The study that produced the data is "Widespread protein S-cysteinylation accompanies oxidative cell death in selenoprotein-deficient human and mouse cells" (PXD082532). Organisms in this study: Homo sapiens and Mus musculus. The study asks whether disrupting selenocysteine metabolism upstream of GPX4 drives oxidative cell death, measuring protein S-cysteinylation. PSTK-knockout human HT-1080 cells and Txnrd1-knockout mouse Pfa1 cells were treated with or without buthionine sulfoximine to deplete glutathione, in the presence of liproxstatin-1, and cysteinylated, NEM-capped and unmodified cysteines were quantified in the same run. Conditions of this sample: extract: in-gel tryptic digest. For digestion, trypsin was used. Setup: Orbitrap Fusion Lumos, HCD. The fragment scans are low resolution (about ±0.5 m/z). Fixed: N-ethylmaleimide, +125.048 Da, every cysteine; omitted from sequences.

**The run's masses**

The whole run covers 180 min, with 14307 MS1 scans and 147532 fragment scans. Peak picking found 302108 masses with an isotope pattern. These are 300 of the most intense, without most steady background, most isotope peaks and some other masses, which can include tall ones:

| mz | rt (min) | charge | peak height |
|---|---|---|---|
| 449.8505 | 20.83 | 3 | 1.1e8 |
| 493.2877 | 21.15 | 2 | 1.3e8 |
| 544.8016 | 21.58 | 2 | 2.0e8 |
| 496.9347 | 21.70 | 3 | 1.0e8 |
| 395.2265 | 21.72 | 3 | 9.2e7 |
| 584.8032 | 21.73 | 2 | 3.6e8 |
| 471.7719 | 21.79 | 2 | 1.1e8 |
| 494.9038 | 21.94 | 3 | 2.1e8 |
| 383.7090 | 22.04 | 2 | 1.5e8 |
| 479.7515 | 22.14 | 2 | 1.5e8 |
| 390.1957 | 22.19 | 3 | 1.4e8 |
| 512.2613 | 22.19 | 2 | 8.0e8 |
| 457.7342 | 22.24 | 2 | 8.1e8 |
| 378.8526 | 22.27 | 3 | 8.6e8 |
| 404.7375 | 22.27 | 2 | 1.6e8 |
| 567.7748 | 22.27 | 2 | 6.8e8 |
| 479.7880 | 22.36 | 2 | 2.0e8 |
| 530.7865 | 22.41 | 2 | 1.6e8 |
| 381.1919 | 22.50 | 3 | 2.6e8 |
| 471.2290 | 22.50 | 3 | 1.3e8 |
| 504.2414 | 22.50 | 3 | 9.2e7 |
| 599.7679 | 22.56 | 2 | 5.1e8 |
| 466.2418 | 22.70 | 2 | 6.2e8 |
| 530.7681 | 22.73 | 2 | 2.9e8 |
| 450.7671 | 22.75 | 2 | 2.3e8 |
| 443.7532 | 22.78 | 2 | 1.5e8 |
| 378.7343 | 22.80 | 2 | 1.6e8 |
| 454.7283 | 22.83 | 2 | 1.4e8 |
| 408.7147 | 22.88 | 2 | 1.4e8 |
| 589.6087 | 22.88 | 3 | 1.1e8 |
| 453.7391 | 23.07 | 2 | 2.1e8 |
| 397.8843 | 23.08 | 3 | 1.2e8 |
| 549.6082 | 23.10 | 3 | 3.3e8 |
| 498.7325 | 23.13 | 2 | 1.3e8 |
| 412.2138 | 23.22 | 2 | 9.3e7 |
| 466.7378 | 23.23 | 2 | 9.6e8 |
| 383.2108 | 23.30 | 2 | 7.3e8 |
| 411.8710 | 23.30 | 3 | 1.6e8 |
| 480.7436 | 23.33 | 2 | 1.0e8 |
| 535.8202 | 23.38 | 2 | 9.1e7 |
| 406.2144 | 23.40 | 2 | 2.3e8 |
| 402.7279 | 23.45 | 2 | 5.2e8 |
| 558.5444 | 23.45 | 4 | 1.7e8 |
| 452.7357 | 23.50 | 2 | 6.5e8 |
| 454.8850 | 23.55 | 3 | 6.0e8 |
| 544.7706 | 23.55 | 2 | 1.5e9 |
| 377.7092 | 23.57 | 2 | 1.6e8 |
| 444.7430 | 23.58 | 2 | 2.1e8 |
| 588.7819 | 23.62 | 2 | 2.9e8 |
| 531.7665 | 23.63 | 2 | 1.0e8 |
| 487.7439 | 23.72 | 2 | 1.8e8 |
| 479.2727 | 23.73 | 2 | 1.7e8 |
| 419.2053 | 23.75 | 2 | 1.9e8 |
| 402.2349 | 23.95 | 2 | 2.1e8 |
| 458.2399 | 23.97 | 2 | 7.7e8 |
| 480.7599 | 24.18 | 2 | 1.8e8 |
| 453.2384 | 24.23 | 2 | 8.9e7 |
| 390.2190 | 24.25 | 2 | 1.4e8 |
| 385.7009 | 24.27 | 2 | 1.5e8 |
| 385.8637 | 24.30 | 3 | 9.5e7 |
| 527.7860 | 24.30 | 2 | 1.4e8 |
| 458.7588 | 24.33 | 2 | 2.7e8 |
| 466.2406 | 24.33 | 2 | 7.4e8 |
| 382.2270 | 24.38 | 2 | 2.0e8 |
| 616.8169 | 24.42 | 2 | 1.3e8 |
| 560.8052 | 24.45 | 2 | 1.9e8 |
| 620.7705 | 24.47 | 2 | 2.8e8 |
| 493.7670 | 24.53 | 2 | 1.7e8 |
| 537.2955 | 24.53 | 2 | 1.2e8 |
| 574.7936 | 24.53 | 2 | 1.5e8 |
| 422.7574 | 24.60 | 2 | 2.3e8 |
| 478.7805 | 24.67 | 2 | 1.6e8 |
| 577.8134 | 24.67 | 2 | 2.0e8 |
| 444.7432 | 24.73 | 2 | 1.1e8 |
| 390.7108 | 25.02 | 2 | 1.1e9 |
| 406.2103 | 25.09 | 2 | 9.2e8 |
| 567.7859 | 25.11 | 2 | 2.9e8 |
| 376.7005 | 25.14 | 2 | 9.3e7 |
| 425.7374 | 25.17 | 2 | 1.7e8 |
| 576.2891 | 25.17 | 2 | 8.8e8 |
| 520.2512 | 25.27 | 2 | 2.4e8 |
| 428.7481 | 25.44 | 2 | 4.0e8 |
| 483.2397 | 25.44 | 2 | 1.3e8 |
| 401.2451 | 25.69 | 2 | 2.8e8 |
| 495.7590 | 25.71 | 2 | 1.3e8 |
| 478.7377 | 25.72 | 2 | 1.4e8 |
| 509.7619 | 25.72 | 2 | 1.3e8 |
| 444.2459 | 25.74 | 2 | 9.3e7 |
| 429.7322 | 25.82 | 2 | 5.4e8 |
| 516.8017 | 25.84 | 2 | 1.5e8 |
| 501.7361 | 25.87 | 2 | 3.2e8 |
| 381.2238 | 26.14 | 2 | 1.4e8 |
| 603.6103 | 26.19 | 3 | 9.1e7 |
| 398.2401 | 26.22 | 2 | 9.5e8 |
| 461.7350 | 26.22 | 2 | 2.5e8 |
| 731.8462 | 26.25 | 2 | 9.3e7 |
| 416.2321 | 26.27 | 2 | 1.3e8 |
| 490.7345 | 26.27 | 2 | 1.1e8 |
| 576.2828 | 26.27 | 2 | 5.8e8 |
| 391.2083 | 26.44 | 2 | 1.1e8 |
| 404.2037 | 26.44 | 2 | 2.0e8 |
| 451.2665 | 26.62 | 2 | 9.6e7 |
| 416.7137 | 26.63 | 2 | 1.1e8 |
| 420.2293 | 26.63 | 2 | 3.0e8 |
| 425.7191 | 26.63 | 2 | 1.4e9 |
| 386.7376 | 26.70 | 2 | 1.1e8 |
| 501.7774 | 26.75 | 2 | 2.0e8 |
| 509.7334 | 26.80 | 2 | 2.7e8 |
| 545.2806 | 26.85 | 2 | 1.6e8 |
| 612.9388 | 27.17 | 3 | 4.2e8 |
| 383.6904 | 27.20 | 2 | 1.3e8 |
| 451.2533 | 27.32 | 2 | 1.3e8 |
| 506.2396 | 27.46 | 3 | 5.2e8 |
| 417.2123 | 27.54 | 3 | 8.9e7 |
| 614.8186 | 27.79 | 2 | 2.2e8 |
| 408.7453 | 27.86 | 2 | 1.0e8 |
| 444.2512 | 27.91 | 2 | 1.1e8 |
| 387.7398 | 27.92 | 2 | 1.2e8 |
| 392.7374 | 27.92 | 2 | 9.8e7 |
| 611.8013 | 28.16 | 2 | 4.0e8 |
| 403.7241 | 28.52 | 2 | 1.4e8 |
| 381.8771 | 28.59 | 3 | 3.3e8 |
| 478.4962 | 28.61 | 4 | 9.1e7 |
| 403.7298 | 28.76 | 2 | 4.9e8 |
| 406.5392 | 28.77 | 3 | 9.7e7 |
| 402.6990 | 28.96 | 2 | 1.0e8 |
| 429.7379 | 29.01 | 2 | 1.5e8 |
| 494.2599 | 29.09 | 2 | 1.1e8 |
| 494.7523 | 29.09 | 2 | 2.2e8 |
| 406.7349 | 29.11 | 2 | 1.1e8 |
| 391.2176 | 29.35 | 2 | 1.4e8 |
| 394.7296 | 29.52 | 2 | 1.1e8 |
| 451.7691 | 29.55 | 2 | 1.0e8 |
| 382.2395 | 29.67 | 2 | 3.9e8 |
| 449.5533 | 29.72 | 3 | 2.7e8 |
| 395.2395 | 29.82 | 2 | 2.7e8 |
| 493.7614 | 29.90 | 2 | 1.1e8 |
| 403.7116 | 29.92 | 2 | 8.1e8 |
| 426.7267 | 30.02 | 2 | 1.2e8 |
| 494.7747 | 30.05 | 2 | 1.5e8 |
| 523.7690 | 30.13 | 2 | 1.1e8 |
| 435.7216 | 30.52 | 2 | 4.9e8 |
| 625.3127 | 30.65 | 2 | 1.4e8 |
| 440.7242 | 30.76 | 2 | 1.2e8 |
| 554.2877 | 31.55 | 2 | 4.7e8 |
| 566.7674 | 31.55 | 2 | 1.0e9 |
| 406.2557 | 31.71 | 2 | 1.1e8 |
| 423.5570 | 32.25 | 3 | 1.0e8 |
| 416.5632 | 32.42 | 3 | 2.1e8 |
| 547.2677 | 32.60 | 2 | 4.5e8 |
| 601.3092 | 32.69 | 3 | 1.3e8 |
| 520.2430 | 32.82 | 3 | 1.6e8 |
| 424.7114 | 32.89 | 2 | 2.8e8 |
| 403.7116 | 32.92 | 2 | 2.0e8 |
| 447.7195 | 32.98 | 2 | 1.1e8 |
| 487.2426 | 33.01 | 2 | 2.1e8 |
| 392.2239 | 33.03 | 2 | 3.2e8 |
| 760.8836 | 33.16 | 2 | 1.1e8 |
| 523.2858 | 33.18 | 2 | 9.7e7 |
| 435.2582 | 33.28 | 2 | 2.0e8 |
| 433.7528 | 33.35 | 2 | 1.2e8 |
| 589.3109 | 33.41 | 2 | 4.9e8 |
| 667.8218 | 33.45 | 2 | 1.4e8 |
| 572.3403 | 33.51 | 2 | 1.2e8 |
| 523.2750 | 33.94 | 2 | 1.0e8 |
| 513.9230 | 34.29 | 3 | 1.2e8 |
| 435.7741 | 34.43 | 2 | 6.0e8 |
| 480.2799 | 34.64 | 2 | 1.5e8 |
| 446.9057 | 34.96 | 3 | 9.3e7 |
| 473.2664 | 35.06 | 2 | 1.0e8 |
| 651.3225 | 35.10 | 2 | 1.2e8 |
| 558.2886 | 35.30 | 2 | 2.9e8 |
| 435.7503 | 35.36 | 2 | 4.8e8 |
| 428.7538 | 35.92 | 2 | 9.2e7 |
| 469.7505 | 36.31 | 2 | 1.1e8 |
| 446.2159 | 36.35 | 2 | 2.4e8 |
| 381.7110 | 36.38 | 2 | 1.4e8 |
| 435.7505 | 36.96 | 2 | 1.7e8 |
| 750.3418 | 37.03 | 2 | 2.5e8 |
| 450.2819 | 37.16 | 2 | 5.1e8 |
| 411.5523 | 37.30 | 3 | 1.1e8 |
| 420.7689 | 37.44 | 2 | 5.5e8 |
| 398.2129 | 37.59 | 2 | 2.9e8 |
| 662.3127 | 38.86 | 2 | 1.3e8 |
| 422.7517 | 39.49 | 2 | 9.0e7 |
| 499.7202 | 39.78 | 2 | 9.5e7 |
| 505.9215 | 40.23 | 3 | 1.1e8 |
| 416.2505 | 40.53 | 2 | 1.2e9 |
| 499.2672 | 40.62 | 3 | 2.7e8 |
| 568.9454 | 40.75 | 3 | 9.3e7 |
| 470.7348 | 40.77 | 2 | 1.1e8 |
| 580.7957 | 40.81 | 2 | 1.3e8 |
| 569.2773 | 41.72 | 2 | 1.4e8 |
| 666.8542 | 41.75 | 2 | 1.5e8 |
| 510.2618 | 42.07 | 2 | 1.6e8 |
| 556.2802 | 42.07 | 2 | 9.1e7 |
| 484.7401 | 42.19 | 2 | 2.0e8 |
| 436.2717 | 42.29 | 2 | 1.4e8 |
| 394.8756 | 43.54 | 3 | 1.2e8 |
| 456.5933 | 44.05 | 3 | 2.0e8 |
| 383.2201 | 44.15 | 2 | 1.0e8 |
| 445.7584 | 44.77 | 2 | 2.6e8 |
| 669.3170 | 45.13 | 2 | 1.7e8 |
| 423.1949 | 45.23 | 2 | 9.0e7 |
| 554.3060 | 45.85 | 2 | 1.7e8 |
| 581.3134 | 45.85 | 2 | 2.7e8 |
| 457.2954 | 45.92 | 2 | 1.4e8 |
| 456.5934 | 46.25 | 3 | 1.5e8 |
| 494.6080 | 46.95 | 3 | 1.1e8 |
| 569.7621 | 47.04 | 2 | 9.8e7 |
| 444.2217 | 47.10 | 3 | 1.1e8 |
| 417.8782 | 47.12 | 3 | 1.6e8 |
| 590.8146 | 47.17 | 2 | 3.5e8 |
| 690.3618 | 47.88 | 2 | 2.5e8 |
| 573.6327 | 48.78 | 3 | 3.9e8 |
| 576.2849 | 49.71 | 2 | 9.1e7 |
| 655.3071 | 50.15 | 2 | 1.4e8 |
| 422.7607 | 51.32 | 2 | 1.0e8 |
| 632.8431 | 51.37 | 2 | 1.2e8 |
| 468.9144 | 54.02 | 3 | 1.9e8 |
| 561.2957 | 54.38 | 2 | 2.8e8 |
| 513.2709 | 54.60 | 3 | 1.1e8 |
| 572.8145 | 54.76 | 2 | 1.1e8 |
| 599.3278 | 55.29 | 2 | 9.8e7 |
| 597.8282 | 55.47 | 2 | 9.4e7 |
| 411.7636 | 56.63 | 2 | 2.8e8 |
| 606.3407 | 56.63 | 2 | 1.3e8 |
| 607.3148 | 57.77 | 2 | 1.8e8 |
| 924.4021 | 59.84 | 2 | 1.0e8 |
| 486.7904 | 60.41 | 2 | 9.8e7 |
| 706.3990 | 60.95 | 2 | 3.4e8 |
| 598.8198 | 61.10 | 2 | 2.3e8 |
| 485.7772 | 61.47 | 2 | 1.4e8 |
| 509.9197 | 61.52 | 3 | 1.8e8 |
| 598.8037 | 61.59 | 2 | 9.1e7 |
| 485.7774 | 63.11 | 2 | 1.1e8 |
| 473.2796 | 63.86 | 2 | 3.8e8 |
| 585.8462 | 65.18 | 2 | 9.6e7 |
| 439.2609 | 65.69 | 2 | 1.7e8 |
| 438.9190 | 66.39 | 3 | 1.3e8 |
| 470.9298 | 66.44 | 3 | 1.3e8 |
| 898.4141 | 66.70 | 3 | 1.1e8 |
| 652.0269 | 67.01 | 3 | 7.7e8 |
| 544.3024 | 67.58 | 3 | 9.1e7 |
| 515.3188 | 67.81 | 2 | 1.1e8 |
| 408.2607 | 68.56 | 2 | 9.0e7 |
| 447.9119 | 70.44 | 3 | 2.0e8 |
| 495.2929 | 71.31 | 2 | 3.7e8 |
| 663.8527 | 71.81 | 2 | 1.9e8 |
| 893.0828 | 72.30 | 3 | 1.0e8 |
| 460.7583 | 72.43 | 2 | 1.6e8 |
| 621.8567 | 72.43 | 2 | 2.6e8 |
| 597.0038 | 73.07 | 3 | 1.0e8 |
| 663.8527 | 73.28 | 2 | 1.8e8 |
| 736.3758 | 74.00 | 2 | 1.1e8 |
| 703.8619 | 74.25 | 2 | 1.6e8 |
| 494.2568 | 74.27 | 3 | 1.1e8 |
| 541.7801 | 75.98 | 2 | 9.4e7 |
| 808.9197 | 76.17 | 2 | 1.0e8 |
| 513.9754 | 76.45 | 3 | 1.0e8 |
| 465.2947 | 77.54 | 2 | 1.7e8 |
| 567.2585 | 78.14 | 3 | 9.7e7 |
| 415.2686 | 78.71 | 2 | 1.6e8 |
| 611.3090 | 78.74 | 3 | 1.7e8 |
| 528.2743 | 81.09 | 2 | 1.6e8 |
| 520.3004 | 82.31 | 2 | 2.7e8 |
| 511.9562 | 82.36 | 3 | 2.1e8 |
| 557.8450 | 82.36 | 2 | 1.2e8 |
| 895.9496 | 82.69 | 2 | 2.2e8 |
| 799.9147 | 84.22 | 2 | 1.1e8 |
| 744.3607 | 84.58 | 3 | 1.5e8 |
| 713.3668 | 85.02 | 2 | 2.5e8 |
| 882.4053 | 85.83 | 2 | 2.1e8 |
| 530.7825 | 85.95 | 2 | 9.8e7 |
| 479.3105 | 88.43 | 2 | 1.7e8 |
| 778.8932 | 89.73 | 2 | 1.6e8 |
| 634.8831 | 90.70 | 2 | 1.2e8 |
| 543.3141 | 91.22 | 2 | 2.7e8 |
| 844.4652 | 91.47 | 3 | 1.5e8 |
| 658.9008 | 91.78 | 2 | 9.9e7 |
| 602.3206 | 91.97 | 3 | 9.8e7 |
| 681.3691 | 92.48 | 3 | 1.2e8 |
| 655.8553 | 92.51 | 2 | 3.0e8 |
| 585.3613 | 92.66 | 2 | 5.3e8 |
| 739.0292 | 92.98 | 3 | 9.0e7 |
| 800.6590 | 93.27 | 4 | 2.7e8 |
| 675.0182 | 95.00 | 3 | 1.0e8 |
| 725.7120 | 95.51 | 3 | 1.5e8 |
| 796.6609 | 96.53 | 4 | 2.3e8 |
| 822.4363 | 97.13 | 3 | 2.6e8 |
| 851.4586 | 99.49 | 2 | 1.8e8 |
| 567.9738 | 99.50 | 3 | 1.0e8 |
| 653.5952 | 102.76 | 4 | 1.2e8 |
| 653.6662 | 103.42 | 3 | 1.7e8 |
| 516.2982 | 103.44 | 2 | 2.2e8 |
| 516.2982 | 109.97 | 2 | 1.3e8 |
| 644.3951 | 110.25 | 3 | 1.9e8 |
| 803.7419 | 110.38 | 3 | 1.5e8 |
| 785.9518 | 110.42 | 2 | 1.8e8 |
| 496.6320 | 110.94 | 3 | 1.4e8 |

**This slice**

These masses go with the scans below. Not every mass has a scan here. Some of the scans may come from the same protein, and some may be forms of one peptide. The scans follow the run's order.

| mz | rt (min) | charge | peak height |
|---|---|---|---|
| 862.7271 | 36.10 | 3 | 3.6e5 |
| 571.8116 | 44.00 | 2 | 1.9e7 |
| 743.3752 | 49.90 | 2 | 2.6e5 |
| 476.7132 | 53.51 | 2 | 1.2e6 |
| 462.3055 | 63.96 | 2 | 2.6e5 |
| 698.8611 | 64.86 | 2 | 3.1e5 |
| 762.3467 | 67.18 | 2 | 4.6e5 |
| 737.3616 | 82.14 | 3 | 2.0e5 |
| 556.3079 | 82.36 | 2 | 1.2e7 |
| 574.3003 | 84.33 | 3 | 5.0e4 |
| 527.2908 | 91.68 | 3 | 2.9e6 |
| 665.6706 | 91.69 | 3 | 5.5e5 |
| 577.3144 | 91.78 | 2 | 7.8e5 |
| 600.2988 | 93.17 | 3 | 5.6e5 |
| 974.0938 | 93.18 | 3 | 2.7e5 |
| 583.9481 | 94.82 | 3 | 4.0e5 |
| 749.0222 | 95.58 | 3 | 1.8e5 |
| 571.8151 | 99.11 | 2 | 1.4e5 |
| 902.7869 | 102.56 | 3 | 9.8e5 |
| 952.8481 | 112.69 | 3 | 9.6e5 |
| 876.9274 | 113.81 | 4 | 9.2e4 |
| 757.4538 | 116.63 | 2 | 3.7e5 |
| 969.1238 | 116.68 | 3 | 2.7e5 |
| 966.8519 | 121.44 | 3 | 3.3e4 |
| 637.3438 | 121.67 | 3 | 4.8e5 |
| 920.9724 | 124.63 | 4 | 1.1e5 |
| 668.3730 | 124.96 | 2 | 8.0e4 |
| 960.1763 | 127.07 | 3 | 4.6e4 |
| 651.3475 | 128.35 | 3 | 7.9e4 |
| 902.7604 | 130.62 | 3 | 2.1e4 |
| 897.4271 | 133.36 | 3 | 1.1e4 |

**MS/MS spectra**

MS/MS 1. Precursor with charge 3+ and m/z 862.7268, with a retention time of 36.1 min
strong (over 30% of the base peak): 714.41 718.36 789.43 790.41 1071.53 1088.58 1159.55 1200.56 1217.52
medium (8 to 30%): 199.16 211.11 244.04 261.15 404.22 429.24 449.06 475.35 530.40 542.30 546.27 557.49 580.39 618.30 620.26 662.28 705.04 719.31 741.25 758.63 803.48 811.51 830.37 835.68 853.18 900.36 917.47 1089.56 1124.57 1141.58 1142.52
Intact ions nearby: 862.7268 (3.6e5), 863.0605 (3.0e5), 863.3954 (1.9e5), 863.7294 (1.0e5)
Sequence: NEGQLN(+0.98)GETNTPIEGNQAGDAAASAR
Probability correct: 50%
Alternatives: NEGQLNGETN(+0.98)TPIEGNQAGDAAASAR (45%)
From: Protein SON (SON, P18583, Homo sapiens)
Peak labels, assuming the first:
mz,ion
244.04,b2
404.22,y4
429.24,b4
475.35,y5
542.30,b5
546.27,y6
580.39,b11 2+
714.41,y15 2+ or b7
718.36,y8
719.31,y8 isotope
789.43,y9
790.41,y9 isotope
835.68,b16 2+
900.36,y10-NH3
917.47,y10
1071.53,y12-NH3
1088.58,y12
1089.56,y12 isotope
1141.58,b11-H2O
1159.55,b11
1200.56,y13-NH3
1217.52,y13

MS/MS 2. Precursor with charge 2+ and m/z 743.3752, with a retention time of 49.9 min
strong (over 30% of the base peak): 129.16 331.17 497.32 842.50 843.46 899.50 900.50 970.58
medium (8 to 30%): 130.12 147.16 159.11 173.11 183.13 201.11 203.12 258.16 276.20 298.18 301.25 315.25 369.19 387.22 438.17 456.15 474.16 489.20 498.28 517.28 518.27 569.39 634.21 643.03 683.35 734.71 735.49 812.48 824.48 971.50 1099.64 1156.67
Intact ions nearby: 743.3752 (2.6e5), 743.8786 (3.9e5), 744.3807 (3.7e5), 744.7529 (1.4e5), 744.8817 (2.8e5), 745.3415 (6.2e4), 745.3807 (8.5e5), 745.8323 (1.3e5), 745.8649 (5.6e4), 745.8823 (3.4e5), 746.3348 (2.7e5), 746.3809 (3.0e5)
Sequence: (+42.01)-SAADSISESVPVGPK
Probability correct: 60%
Alternatives: other (40%)
From: Ubiquitin carboxyl-terminal hydrolase 5 (USP5, P45974, Homo sapiens), if the peptide is right
Peak labels:
mz,ion
129.16,y1-H2O
147.16,y1
173.11,a2
183.13,b2-H2O
201.11,b2
301.25,y3
369.19,b4-H2O
387.22,b4
456.15,b5-H2O
474.16,b5
497.32,y5
498.28,y5 isotope
569.39,b6-H2O
683.35,y7
734.71,prec-H2O 2+
812.48,y8
899.50,y9
900.50,y9 isotope
1099.64,y11

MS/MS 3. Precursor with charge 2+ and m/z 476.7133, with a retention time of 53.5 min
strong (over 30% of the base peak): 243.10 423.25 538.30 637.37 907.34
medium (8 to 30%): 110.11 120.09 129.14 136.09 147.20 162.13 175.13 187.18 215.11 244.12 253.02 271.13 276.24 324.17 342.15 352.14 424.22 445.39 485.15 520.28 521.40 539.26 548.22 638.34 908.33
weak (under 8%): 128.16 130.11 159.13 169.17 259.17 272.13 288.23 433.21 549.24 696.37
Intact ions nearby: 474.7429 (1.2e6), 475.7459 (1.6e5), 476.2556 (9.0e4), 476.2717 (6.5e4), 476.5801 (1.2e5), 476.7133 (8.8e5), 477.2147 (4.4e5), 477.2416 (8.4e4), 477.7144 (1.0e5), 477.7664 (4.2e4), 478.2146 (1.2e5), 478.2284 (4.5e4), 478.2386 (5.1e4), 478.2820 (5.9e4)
Sequence: CSVDFTR
Probability correct: 98%
From: Leukotriene A-4 hydrolase (LTA4H, P09960, Homo sapiens)
Peak labels:
mz,ion
120.09,immonium F
175.13,y1
259.17,y2-NH3
276.24,y2
288.23,a2
423.25,y3
424.22,y3 isotope
520.28,y4-H2O
538.30,y4
539.26,y4 isotope
637.37,y5
638.34,y5 isotope

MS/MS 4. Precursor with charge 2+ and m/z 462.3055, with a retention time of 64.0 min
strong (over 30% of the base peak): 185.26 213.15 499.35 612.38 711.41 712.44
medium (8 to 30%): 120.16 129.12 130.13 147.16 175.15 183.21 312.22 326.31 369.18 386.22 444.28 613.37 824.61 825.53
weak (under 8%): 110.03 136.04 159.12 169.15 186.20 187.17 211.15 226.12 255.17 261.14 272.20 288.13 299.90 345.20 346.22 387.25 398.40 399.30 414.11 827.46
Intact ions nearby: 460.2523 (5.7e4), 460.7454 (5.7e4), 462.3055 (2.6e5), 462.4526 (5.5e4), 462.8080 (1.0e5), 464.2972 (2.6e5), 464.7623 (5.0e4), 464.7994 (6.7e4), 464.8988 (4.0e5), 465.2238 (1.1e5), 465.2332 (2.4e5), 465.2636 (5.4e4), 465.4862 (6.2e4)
Sequence: VLVLLNPR
Probability correct: 99%
From: Sphingosine kinase 1 (SPHK1, Q9NYA1, Homo sapiens)
Peak labels:
mz,ion
175.15,y1
185.26,a2
213.15,b2
255.17,y2-NH3
272.20,y2
312.22,b3
369.18,y3-NH3
386.22,y3
499.35,y4
612.38,y5
613.37,y5 isotope
711.41,y6
712.44,y6 isotope
824.61,y7

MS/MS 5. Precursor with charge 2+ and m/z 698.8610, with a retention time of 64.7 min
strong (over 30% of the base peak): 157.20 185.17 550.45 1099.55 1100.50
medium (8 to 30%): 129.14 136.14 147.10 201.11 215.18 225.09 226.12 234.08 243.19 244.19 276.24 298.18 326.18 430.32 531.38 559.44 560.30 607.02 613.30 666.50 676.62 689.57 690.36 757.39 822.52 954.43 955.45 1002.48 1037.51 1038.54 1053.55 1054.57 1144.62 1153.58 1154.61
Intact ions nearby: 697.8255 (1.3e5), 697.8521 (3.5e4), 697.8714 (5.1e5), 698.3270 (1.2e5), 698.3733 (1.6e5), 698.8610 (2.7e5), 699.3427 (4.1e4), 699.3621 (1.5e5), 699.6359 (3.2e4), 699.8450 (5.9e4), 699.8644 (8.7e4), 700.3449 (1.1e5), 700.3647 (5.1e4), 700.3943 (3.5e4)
Sequence: AILPCQDTPSVK
Probability correct: 99%
From: Leukotriene A-4 hydrolase (LTA4H, P09960, Homo sapiens)
Peak labels:
mz,ion
129.14,y1-H2O
147.10,y1
157.20,a2
185.17,b2
298.18,b3
430.32,y4
531.38,y5
550.45,y9 2+
607.02,y10 2+
757.39,y7-NH3
1002.48,y8
1099.55,y9
1100.50,y9 isotope

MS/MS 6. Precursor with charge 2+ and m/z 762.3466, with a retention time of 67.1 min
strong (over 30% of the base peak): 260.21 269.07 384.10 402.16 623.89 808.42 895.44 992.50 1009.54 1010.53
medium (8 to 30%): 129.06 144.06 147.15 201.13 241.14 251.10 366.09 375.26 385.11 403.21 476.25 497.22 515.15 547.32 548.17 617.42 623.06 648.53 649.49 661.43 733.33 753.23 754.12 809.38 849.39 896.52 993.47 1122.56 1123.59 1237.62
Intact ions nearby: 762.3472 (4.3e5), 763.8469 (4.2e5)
Sequence: no peptide assigned

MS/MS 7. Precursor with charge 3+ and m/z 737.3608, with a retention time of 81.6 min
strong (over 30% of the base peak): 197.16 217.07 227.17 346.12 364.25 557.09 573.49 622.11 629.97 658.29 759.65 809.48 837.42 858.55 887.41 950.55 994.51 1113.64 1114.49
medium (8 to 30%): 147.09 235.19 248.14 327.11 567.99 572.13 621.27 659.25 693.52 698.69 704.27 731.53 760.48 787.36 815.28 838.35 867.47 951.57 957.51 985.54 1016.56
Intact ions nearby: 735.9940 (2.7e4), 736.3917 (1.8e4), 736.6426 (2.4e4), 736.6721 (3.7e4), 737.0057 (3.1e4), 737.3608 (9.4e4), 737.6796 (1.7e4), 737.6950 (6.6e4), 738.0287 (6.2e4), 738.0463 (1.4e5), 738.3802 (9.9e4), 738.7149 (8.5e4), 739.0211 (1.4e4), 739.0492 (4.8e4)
Sequence: FSELPTQM(+15.99)FPEGATPAEITK
Probability correct: 99%
From: Protein AAR2 homolog (AAR2, Q9Y312, Homo sapiens)
Peak labels:
mz,ion
147.09,y1
217.07,b2-H2O
235.19,b2
248.14,y2
346.12,b3-H2O
364.25,b3
557.09,y11 2+
658.29,y6
659.25,y6 isotope
704.27,y13 2+
731.53,prec-H2O 3+
759.65,y7
867.47,y16 2+
887.41,y9
950.55,b8
951.57,b8 isotope
1016.56,y10
1113.64,y11
1114.49,y11 isotope

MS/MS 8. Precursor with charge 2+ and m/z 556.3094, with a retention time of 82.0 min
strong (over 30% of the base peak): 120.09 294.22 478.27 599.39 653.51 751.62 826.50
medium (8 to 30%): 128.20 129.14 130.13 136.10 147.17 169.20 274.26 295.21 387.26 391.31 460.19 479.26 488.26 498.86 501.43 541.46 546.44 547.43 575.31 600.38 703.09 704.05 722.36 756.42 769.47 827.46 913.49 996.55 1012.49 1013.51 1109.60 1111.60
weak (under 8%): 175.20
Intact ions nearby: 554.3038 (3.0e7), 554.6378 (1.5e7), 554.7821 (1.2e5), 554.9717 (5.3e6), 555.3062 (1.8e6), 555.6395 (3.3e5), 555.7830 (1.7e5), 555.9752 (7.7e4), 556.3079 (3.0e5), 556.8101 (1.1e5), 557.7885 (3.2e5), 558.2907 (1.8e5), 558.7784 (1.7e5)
Sequence: DGLGGLPDIVR
Probability correct: 99%
From: Ubiquitin carboxyl-terminal hydrolase 5 (USP5, P45974, Homo sapiens)
Peak labels:
mz,ion
175.20,y1
274.26,y2
387.26,y3
498.86,y10 2+
599.39,y5
600.38,y5 isotope
769.47,y7
826.50,y8
827.46,y8 isotope
996.55,y10

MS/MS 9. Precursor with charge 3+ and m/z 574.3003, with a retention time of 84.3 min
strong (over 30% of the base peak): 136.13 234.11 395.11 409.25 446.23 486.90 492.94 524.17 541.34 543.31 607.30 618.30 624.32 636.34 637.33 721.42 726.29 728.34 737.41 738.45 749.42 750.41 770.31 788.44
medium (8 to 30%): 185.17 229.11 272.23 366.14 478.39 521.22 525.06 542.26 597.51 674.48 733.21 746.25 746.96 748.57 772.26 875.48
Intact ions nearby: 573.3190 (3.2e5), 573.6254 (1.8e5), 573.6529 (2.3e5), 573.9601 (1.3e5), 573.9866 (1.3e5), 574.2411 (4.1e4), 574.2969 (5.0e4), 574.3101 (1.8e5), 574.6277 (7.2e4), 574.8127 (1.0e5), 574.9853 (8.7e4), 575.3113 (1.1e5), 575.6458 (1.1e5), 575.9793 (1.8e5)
Sequence: no peptide assigned

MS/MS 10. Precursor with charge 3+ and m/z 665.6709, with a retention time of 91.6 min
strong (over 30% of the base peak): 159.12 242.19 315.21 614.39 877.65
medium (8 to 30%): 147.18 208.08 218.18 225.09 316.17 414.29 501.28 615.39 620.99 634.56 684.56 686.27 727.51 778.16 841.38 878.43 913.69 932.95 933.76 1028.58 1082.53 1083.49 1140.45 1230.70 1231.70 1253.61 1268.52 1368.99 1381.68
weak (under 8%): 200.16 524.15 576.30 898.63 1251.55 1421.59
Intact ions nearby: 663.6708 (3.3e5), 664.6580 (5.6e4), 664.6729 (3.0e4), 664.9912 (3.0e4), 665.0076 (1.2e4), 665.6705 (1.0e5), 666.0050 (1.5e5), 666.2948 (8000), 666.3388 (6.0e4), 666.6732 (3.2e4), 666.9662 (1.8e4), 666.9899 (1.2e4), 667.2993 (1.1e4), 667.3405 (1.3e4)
Sequence: LQAEWHDSDWILSVPAK
Probability correct: 99%
From: ATP-dependent RNA helicase DDX50 (DDX50, Q9BQ39, Homo sapiens)
Peak labels:
mz,ion
147.18,y1
159.12,immonium W
200.16,y2-H2O
218.18,y2
225.09,b2-NH3
242.19,b2
315.21,y3
414.29,y4
501.28,y5
614.39,y6
615.39,y6 isotope
634.56,b10 2+
684.56,y12 2+
727.51,y7
877.65,y15 2+
913.69,y8
932.95,y16-NH3 2+ or y16-H2O 2+
1028.58,y9
1082.53,b9
1083.49,b9 isotope
1230.70,y11
1231.70,y11 isotope
1251.55,b10-NH3
1268.52,b10
1381.68,b11

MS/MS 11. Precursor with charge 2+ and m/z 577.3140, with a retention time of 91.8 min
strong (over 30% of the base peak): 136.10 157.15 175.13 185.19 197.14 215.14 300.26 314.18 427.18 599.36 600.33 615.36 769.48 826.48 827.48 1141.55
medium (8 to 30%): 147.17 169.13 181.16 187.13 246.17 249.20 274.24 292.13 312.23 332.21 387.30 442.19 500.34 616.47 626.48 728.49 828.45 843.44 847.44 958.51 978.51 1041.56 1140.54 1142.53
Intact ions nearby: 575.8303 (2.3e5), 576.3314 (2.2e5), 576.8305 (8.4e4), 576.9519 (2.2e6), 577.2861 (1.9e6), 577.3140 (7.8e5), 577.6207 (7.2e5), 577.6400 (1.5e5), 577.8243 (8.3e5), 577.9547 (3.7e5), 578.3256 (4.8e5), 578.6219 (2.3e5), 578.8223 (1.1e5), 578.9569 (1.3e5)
Relative to scan 8, this peptide measures about 42.01 Da heavier. Recurring here: that scan's y1, y2, y3, y5, y7 and y8.
Sequence: (+42.01)-DGLGGLPDIVR
Probability correct: 80%
Alternatives: other (20%)
From: Ubiquitin carboxyl-terminal hydrolase 5 (USP5, P45974, Homo sapiens), if the peptide is right
Peak labels:
mz,ion
157.15,y1-H2O
175.13,y1
187.13,a2
197.14,b2-H2O
215.14,b2
274.24,y2
300.26,a3 or y5 2+
387.30,y3
442.19,b5
599.36,y5
600.33,y5 isotope
769.48,y7
826.48,y8
827.48,y8 isotope
978.51,y10-H2O

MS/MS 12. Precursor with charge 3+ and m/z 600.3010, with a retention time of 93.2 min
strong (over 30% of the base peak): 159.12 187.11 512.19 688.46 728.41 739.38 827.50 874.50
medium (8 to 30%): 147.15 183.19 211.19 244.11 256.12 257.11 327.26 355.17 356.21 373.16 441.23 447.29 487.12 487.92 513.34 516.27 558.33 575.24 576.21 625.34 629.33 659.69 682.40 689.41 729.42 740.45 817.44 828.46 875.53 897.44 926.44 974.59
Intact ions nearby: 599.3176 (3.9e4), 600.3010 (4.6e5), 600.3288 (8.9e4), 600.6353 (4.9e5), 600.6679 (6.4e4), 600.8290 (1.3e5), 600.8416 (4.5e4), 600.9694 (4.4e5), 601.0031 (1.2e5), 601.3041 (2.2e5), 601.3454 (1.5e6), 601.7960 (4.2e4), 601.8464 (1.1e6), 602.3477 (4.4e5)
Sequence: (+42.01)-HFNALGGWGELQNSVK
Probability correct: 85%
Alternatives: other (15%)
From: Leukotriene A-4 hydrolase (LTA4H, P09960, Homo sapiens)
Peak labels:
mz,ion
147.15,y1
159.12,immonium W
327.26,b2
441.23,b3
447.29,y4
512.19,b4
513.34,b4 isotope
558.33,y5-NH3
575.24,y5
625.34,b5
682.40,b6
688.46,y6
689.41,y6 isotope
739.38,b7
740.45,b7 isotope
817.44,y7
874.50,y8
875.53,y8 isotope

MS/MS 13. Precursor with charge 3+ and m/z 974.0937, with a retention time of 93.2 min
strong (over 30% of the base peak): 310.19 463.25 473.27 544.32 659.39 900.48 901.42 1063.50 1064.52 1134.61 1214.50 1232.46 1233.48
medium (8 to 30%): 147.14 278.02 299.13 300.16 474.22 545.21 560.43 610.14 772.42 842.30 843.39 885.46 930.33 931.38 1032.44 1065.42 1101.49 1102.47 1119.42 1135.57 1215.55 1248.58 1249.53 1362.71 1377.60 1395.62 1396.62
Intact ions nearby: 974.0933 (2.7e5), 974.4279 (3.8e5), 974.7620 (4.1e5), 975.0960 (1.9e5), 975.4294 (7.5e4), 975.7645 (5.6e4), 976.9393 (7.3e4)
Sequence: TPYTM(+15.99)SYGDSLYYNNAYGALDAYYK
Probability correct: 99%
From: RNA-binding protein 4 (RBM4, Q9BWF3, Homo sapiens)
Peak labels:
mz,ion
147.14,y1
310.19,y2
463.25,b4
473.27,y3
544.32,y4
545.21,y4 isotope
560.43,b10 2+
610.14,b5
659.39,y5
772.42,y6
842.30,b7-H2O
843.39,y7
900.48,y8
1032.44,b9
1063.50,y9
1064.52,y9 isotope
1101.49,b10-H2O
1119.42,b10
1134.61,y10
1135.57,y10 isotope
1214.50,b11-H2O
1215.55,b11-H2O isotope
1232.46,b11
1233.48,b11 isotope
1248.58,y11
1362.71,y12
1377.60,b12-H2O
1395.62,b12
1396.62,b12 isotope

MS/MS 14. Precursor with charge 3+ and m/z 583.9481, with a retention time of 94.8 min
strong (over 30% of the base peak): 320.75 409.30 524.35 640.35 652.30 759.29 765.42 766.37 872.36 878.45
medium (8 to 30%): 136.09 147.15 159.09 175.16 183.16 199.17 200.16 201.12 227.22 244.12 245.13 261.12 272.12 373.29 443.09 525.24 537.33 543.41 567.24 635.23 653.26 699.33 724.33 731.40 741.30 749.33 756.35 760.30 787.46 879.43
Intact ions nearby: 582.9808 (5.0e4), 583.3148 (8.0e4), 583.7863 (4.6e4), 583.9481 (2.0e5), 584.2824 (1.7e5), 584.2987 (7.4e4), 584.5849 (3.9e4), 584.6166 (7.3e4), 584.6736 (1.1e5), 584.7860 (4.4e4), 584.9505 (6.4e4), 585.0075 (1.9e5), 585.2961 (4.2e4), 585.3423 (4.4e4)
Sequence: (+42.01)-QQSEEDLLLQDFSR
Probability correct: 80%
Alternatives: other (20%)
From: Translocon-associated protein subunit gamma (SSR3, Q9UNL2, Homo sapiens), if the peptide is right
Peak labels:
mz,ion
175.16,y1
244.12,y2-H2O
245.13,y2-NH3
409.30,y3
524.35,y4
525.24,y4 isotope
652.30,y5
653.26,y5 isotope
741.30,b6-H2O
759.29,b6
760.30,b6 isotope
765.42,y6
766.37,y6 isotope
872.36,b7
878.45,y7

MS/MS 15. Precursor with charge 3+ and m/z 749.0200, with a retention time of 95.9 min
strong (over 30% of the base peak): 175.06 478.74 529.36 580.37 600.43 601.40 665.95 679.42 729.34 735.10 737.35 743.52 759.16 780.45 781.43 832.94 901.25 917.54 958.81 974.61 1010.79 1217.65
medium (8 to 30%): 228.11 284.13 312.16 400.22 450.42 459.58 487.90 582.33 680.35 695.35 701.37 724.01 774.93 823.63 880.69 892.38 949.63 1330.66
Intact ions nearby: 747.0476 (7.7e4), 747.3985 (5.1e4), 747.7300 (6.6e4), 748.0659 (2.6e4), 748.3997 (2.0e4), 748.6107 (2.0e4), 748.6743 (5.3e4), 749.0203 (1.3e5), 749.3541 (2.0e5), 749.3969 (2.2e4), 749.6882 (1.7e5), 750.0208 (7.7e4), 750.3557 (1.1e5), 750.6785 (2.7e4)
Sequence: (+42.01)-TWDHFWLNEGHTVYLER
Probability correct: 85%
Alternatives: other (15%)
From: Leukotriene A-4 hydrolase (LTA4H, P09960, Homo sapiens)
Peak labels:
mz,ion
175.06,y1
312.16,b2-H2O
400.22,y3-NH3
459.58,y7 2+
487.90,y8 2+
580.37,y4
582.33,b4
665.95,y11 2+
679.42,y5
680.35,y5 isotope
701.37,a5 or y16 3+
729.34,b5
759.16,y12 2+
774.93,b12-H2O 2+
780.45,y6
781.43,y6 isotope
823.63,y13-H2O 2+
892.38,y14-NH3 2+ or y14-H2O 2+
901.25,y14 2+
917.54,y7
949.63,y15-H2O 2+
958.81,y15 2+
974.61,y8
1217.65,y10
1330.66,y11

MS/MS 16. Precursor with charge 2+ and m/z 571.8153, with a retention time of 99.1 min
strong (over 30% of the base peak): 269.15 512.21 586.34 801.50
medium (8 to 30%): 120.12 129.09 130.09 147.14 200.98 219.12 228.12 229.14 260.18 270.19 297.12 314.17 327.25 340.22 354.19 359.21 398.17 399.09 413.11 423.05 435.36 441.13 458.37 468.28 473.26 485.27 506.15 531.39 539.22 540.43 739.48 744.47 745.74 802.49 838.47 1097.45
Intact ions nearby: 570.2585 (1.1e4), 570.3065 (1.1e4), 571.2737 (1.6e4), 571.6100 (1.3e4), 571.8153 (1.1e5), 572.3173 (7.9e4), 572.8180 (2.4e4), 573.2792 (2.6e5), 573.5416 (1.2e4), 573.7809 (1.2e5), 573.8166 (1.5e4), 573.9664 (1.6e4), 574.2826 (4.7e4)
Sequence: CLGSALNVIK
Probability correct: 99%
From: Synergin gamma (SYNRG, Q9UMZ2, Homo sapiens)
Peak labels:
mz,ion
129.09,y1-H2O
130.09,y1-NH3
147.14,y1
200.98,a1
260.18,y2
314.17,a2
359.21,y3
399.09,b3
468.28,b4-H2O
473.26,y4
539.22,b5-H2O
586.34,y5
744.47,y7
801.50,y8
802.49,y8 isotope

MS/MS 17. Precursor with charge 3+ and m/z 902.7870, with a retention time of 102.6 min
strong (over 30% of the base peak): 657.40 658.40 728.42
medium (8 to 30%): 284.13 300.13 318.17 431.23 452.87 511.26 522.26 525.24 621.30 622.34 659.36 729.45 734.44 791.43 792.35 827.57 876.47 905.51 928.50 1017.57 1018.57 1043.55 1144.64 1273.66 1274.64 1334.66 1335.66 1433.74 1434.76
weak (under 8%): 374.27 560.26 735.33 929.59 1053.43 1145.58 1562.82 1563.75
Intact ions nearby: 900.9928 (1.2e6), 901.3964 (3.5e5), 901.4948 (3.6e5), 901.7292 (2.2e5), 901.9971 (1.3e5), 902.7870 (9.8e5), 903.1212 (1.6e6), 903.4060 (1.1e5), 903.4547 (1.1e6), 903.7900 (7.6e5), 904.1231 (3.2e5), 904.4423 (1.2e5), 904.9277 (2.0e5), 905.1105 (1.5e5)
Sequence: (+42.01)-HNVEVLGILSDDVETDTVAPGENLK
Probability correct: 80%
Alternatives: other (20%)
From: Eukaryotic peptide chain release factor GTP-binding subunit ERF3A (GSPT1, P15170, Homo sapiens), if the peptide is right
Peak labels:
mz,ion
374.27,y3
452.87,b8 2+
522.26,b4
560.26,y5
621.30,b5
622.34,b5 isotope
657.40,y6
658.40,y6 isotope
728.42,y7
729.45,y7 isotope
734.44,b6
735.33,b6 isotope
791.43,b7
792.35,b7 isotope
827.57,y8
876.47,a8
928.50,y9
929.59,y9 isotope
1017.57,b9
1018.57,b9 isotope
1043.55,y10
1144.64,y11
1145.58,y11 isotope
1273.66,y12
1274.64,y12 isotope
1334.66,b12
1335.66,b12 isotope
1433.74,b13
1434.76,b13 isotope
1562.82,b14
1563.75,b14 isotope

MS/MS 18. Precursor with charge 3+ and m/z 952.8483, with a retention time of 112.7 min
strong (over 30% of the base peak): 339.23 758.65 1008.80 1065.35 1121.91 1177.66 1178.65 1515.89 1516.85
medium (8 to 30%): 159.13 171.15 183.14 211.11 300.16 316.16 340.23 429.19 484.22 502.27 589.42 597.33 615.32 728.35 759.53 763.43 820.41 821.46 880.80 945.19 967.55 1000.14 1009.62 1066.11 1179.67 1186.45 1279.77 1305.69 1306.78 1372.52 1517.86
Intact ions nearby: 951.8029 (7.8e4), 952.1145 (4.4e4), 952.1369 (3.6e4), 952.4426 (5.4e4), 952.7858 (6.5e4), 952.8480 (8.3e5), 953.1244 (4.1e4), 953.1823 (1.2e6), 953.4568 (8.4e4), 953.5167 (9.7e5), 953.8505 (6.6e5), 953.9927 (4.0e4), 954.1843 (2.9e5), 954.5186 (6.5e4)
Sequence: IGEWELIQESGVPLKPLFGPGYTGIR
Probability correct: 99%
From: Ubiquitin carboxyl-terminal hydrolase 5 (USP5, P45974, Homo sapiens)
Peak labels:
mz,ion
159.13,immonium W
171.15,b2
300.16,b3
429.19,y4-NH3
484.22,y9 2+
589.42,y11 2+
597.33,b5-H2O
615.32,b5
728.35,b6
758.65,y14 2+
763.43,y7
820.41,y8
821.46,y8 isotope
967.55,y9
1008.80,y19 2+
1065.35,y20 2+
1121.91,y21 2+
1177.66,y11
1178.65,y11 isotope
1186.45,y22 2+
1305.69,y12
1306.78,y12 isotope
1372.52,y25 2+
1515.89,y14
1516.85,y14 isotope

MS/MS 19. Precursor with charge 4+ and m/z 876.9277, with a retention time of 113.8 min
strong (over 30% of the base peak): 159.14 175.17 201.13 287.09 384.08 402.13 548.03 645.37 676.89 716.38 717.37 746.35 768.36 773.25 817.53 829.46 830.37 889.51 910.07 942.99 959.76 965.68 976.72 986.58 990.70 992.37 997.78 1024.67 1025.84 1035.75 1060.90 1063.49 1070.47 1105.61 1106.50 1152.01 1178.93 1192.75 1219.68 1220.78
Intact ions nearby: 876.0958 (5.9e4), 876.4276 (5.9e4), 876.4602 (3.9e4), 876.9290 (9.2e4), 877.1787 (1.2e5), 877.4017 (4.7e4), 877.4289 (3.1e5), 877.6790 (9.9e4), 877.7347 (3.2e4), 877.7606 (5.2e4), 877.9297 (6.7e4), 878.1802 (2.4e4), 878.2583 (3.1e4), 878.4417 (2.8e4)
Sequence: (+42.01)-EDDLNSFNATDLKDLSSHQLNEFLAQTLQR
Probability correct: 35%
Alternatives: other (65%)
From: Leukotriene A-4 hydrolase (LTA4H, P09960, Homo sapiens), if the peptide is right
Peak labels:
mz,ion
175.17,y1
287.09,b2
402.13,b3
645.37,y5
716.38,y6
717.37,y6 isotope
829.46,y7
942.99,y16 2+
959.76,y25 3+
976.72,y8
997.78,y26 3+
1105.61,y9
1178.93,y20 2+
1219.68,y10

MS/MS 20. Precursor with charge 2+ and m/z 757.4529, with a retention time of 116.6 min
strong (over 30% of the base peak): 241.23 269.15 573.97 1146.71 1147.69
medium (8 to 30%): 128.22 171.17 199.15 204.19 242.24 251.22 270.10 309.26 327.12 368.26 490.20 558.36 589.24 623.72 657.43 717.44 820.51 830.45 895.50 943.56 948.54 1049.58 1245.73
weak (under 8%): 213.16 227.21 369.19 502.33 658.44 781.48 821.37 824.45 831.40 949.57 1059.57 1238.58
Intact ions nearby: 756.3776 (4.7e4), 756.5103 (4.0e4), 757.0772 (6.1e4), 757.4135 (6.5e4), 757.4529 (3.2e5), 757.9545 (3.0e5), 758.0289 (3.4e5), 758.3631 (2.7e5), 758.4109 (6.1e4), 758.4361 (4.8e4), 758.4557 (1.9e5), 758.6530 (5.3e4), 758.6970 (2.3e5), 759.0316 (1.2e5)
Sequence: none found

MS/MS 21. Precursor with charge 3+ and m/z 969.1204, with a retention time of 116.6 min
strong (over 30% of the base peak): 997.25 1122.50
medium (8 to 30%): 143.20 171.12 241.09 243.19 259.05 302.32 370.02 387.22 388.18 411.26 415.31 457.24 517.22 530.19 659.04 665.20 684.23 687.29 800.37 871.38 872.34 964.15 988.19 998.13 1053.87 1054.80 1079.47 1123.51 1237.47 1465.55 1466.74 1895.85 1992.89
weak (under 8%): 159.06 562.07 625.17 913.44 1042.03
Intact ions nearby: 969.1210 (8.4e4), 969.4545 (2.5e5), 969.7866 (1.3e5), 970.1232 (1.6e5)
Sequence: GIEEEEILPGFILCDPNNLCHSGR
Probability correct: 90%
From: Eukaryotic peptide chain release factor GTP-binding subunit ERF3A (GSPT1, P15170, Homo sapiens)
Peak labels:
mz,ion
143.20,a2
171.12,b2
411.26,b4-H2O
457.24,b8 2+
530.19,a5
562.07,y9 2+
665.20,y16 3+
684.23,y5
687.29,b6
800.37,b7
913.44,b8
988.19,y16-H2O 2+
997.25,y16 2+
1053.87,y17 2+
1122.50,y9
1123.51,y9 isotope
1237.47,y10
1465.55,y11
1466.74,y11 isotope
1895.85,y15
1992.89,y16

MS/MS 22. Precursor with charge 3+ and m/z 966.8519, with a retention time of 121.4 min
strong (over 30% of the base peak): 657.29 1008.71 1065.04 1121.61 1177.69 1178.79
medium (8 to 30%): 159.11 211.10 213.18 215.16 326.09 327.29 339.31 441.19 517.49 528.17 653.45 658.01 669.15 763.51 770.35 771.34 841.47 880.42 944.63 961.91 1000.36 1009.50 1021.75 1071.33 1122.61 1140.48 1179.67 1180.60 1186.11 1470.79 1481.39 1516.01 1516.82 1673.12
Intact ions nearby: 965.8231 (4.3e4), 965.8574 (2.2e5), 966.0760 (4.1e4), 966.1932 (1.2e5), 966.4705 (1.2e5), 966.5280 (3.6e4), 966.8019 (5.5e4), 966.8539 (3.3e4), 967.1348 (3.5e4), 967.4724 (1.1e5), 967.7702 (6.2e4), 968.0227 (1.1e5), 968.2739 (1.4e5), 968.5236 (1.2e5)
Sequence: (+42.01)-IGEWELIQESGVPLKPLFGPGYTGIR
Probability correct: 40%
Alternatives: other (60%)
From: Ubiquitin carboxyl-terminal hydrolase 5 (USP5, P45974, Homo sapiens), if the peptide is right
Peak labels:
mz,ion
159.11,immonium W
213.18,b2
327.29,y3-H2O
528.17,b4
653.45,y12 2+
657.29,b5
763.51,y7
770.35,b6
771.34,b6 isotope
880.42,y17 2+
944.63,y18 2+
1008.71,y19 2+
1065.04,y20 2+
1121.61,y21 2+
1140.48,b9
1177.69,y11
1178.79,y11 isotope
1186.11,y22 2+
1516.01,y14

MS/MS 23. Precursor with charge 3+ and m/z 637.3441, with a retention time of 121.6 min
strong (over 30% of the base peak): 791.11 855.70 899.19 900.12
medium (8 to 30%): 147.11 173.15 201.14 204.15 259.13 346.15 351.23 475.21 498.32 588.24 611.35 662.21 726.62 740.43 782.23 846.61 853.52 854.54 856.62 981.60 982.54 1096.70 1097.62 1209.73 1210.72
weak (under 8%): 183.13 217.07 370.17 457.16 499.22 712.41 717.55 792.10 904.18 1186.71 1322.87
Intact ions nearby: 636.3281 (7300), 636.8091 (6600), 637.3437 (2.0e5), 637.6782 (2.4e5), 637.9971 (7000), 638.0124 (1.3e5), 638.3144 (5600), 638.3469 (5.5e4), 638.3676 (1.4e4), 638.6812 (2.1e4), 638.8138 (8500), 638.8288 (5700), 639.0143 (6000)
Sequence: LSEEELLDKLEIFFGK
Probability correct: 99%
From: Interferon-induced 35 kDa protein (IFI35, P80217, Homo sapiens)
Peak labels:
mz,ion
147.11,y1
173.15,a2
183.13,b2-H2O
201.14,b2
204.15,y2
351.23,y3
498.32,y4
499.22,y4 isotope
588.24,b5
611.35,y5
662.21,y11 2+
717.55,y12-H2O 2+
726.62,y12 2+
740.43,y6
791.11,y13 2+
846.61,y14-H2O 2+
853.52,y7
854.54,y7 isotope
855.70,y14 2+
899.19,y15 2+
981.60,y8
982.54,y8 isotope
1096.70,y9
1097.62,y9 isotope
1209.73,y10
1210.72,y10 isotope
1322.87,y11

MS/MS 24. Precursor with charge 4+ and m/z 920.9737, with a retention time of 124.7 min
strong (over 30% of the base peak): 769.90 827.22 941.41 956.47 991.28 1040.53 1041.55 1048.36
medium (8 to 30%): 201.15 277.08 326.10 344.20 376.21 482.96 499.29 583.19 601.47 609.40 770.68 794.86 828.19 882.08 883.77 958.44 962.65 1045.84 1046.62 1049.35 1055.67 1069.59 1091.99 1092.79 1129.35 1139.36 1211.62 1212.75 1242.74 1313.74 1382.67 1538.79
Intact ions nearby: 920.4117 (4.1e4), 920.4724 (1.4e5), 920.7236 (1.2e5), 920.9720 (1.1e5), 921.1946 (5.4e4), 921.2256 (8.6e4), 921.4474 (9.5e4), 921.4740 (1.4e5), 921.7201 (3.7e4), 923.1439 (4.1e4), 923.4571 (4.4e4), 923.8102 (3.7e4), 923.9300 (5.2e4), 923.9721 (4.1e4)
Sequence: DKEIDLELLQDLM(+15.99)EVDIDPLDIDLEKDPLAAK
Probability correct: 90%
From: Dual E2 ubiquitin-conjugating enzyme/E3 ubiquitin-protein ligase BIRC6 (BIRC6, Q9NR09, Homo sapiens)
Peak labels:
mz,ion
201.15,y2-NH3
499.29,y5
583.19,b5-H2O
601.47,b5
769.90,y14 2+
827.22,y15 2+
883.77,y16 2+
941.41,y17 2+
956.47,b8
958.44,b16 2+
1069.59,b9
1212.75,y11
1242.74,y22 2+

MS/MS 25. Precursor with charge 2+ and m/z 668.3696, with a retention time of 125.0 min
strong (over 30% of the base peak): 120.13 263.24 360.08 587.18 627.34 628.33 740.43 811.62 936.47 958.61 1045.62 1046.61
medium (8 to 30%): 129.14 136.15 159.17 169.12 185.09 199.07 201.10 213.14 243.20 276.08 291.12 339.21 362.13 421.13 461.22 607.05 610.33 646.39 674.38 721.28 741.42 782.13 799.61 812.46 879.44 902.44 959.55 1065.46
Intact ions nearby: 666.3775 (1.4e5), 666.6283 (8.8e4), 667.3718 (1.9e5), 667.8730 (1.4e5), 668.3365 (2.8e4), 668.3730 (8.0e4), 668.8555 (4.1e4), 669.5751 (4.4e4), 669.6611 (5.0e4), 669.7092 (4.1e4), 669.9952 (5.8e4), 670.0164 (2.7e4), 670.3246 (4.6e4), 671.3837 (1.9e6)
Sequence: (+42.01)-TFSFAIPLIER
Probability correct: 75%
Alternatives: other (25%)
From: ATP-dependent RNA helicase DDX50 (DDX50, Q9BQ39, Homo sapiens), if the peptide is right
Peak labels:
mz,ion
120.13,immonium F
263.24,a2
291.12,b2
360.08,b3-H2O
610.33,y5-NH3
627.34,y5
740.43,y6
811.62,y7
812.46,y7 isotope
958.61,y8
959.55,y8 isotope
1045.62,y9

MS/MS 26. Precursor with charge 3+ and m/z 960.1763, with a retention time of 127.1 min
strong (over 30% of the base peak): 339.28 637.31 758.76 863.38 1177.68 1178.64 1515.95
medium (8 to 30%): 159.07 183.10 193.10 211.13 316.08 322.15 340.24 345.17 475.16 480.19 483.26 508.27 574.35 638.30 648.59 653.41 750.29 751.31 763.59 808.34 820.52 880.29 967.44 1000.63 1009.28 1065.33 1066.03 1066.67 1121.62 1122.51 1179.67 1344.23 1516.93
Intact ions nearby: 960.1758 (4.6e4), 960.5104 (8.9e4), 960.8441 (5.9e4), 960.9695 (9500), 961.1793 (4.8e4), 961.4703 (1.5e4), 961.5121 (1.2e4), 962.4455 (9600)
Compared with scan 18, this peptide measures about 21.98 Da heavier. The peaks in common include scan 18's y7, y8, y9, y11, y14, y14 2+, y20 2+ and y21 2+. Moved by the same mass: scan 18's b3 to 322.15, b5 to 637.31, b6 to 750.29.
Sequence: IGEWELIQESGVPLKPLFGPGYTGIR and a sodium ion in place of a proton (+21.982 Da), position not fixed by the fragments
Probability correct: 90%
From: Ubiquitin carboxyl-terminal hydrolase 5 (USP5, P45974, Homo sapiens)
Peak labels:
mz,ion
159.07,immonium W
322.15,b3
345.17,y3
480.19,a4
508.27,b4
637.31,b5
638.30,b5 isotope
653.41,y12 2+
750.29,b6
758.76,y14 2+
763.59,y7
808.34,y15 2+
820.52,y8
863.38,b7
880.29,y17 2+
967.44,y9
1065.33,y20 2+
1121.62,y21 2+
1177.68,y11
1178.64,y11 isotope
1515.95,y14
1516.93,y14 isotope

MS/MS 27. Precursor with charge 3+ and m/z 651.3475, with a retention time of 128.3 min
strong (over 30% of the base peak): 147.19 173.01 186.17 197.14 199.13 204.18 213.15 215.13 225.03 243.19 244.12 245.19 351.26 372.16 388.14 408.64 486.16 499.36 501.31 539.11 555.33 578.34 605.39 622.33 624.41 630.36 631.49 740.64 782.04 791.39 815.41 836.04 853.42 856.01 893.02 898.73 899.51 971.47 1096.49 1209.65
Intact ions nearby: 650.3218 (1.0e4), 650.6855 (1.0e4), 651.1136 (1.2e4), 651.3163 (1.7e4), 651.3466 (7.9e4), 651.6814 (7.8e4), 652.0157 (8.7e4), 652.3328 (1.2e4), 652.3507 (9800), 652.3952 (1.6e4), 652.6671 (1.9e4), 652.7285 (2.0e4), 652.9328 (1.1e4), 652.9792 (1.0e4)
Compared with scan 23, the neutral mass is about 42.01 Da heavier. Shared peaks include scan 23's y1, y2, y3, y6, y7, y9, y10 and y13 2+. Moved by the same mass: scan 23's b2 to 243.19, b5 to 630.36.
Sequence: (+42.01)-LSEEELLDKLEIFFGK
Probability correct: 90%
From: Interferon-induced 35 kDa protein (IFI35, P80217, Homo sapiens)
Peak labels:
mz,ion
147.19,y1
186.17,y2-H2O
204.18,y2
215.13,a2
243.19,b2
351.26,y3
372.16,b3
486.16,b8 2+
501.31,b4
605.39,y10 2+
630.36,b5
740.64,y6
791.39,y13 2+
853.42,y7
971.47,b8
1096.49,y9
1209.65,y10

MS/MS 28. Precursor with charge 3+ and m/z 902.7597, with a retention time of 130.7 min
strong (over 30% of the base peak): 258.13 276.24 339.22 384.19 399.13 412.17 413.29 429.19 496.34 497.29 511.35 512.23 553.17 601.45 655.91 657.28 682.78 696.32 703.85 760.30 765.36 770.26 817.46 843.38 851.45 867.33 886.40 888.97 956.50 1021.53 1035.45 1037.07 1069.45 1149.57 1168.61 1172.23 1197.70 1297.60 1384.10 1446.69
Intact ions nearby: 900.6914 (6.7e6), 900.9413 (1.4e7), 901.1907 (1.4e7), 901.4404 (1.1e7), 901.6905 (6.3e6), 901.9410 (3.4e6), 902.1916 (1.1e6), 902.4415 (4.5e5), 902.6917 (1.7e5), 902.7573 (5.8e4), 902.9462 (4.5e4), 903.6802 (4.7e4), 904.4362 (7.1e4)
Sequence: APMLDESVIIQLVEM(+15.99)GFPMDACR
Probability correct: 85%
Alternatives: other (15%)
From: a variant or close relative of Ubiquitin carboxyl-terminal hydrolase 5 (USP5, P45974, Homo sapiens)
Peak labels:
mz,ion
413.29,b4
655.91,b12 2+
657.28,b6
770.26,b14 2+
817.46,y6
843.38,b8 or b15 2+
956.50,b9
1021.53,y8
1069.45,b10
1168.61,y9
1197.70,b11
1297.60,y10

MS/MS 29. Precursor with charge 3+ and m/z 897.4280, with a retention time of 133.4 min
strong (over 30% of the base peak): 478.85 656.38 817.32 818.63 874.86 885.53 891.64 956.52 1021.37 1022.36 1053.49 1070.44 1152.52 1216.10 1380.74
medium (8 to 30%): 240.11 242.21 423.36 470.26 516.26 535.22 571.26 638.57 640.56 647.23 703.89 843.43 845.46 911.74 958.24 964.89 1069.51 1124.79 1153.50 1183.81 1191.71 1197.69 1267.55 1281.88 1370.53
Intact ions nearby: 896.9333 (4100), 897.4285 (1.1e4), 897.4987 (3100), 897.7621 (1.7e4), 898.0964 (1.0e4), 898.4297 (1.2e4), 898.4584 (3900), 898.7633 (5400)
Against scan 28, the neutral mass is about 16.00 Da lighter. Recurring here: that scan's b9, b10, b11, y6 and y8. Shifted by that mass: scan 28's y9 to 1152.52.
Sequence: APMLDESVIIQLVEMGFPMDACR
Probability correct: 90%
From: a variant or close relative of Ubiquitin carboxyl-terminal hydrolase 5 (USP5, P45974, Homo sapiens)
Peak labels:
mz,ion
478.85,b9 2+
571.26,y4-H2O
817.32,y6
843.43,b8
891.64,prec-H2O 3+
956.52,b9
1021.37,y8
1022.36,y8 isotope
1069.51,b10
1152.52,y9
1153.50,y9 isotope
1197.69,b11
1380.74,y11

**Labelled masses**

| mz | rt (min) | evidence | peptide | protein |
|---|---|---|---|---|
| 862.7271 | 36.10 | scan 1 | NEGQLN(+0.98)GETNTPIEGNQAGDAAASAR (site uncertain) | SON |
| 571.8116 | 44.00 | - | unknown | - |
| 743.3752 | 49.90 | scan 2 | (+42.01)-SAADSISESVPVGPK (uncertain) | USP5, if the peptide is right |
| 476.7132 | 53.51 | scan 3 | CSVDFTR | LTA4H |
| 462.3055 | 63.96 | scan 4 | VLVLLNPR | SPHK1 |
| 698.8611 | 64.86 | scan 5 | AILPCQDTPSVK | LTA4H |
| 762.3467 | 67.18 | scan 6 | unknown | - |
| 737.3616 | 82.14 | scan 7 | FSELPTQM(+15.99)FPEGATPAEITK | AAR2 |
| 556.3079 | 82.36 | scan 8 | DGLGGLPDIVR | USP5 |
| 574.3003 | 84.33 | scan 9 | unknown | - |
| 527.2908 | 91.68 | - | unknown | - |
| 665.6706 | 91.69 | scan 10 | LQAEWHDSDWILSVPAK | DDX50 |
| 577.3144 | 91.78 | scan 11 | (+42.01)-DGLGGLPDIVR (uncertain) | USP5, if the peptide is right |
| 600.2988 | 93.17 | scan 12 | (+42.01)-HFNALGGWGELQNSVK | LTA4H |
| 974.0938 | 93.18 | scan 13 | TPYTM(+15.99)SYGDSLYYNNAYGALDAYYK | RBM4 |
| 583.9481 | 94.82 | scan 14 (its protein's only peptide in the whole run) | (+42.01)-QQSEEDLLLQDFSR (uncertain) | SSR3, if the peptide is right (rests on one peptide) |
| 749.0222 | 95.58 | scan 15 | (+42.01)-TWDHFWLNEGHTVYLER | LTA4H |
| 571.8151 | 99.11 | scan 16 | CLGSALNVIK | SYNRG |
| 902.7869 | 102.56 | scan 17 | (+42.01)-HNVEVLGILSDDVETDTVAPGENLK (uncertain) | GSPT1, if the peptide is right |
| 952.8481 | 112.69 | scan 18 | IGEWELIQESGVPLKPLFGPGYTGIR | USP5 |
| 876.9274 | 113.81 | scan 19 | (+42.01)-EDDLNSFNATDLKDLSSHQLNEFLAQTLQR (only a guess) | LTA4H, if the peptide is right |
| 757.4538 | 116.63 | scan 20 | unknown | - |
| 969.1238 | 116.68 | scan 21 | GIEEEEILPGFILCDPNNLCHSGR | GSPT1 |
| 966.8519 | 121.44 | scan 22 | (+42.01)-IGEWELIQESGVPLKPLFGPGYTGIR (only a guess) | USP5, if the peptide is right |
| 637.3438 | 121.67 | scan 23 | LSEEELLDKLEIFFGK | IFI35 |
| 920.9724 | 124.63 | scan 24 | DKEIDLELLQDLM(+15.99)EVDIDPLDIDLEKDPLAAK | BIRC6 |
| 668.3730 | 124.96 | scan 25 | (+42.01)-TFSFAIPLIER (uncertain) | DDX50, if the peptide is right |
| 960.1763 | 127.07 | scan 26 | IGEWELIQESGVPLKPLFGPGYTGIR, carrying a sodium ion in place of a proton (+21.982 Da) at an undetermined site | USP5 |
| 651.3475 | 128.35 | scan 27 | (+42.01)-LSEEELLDKLEIFFGK | IFI35 |
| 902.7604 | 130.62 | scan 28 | APMLDESVIIQLVEM(+15.99)GFPMDACR | a variant or close relative of USP5 |
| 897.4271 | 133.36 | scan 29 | APMLDESVIIQLVEMGFPMDACR | a variant or close relative of USP5 |

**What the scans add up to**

- Scans 3, 5, 12 and 15: 4 peptides of Leukotriene A-4 hydrolase (LTA4H, P09960, Homo sapiens). These scans cover residues 26-32, 143-154, 311-327 and 340-355 of its 611 residues. Scan 19 may belong here too.
- Scans 8, 18, 26, 28 and 29: 3 peptides of Ubiquitin carboxyl-terminal hydrolase 5 (USP5, P45974, Homo sapiens) or of its close relatives. Scans 2, 11 and 22 may belong here too.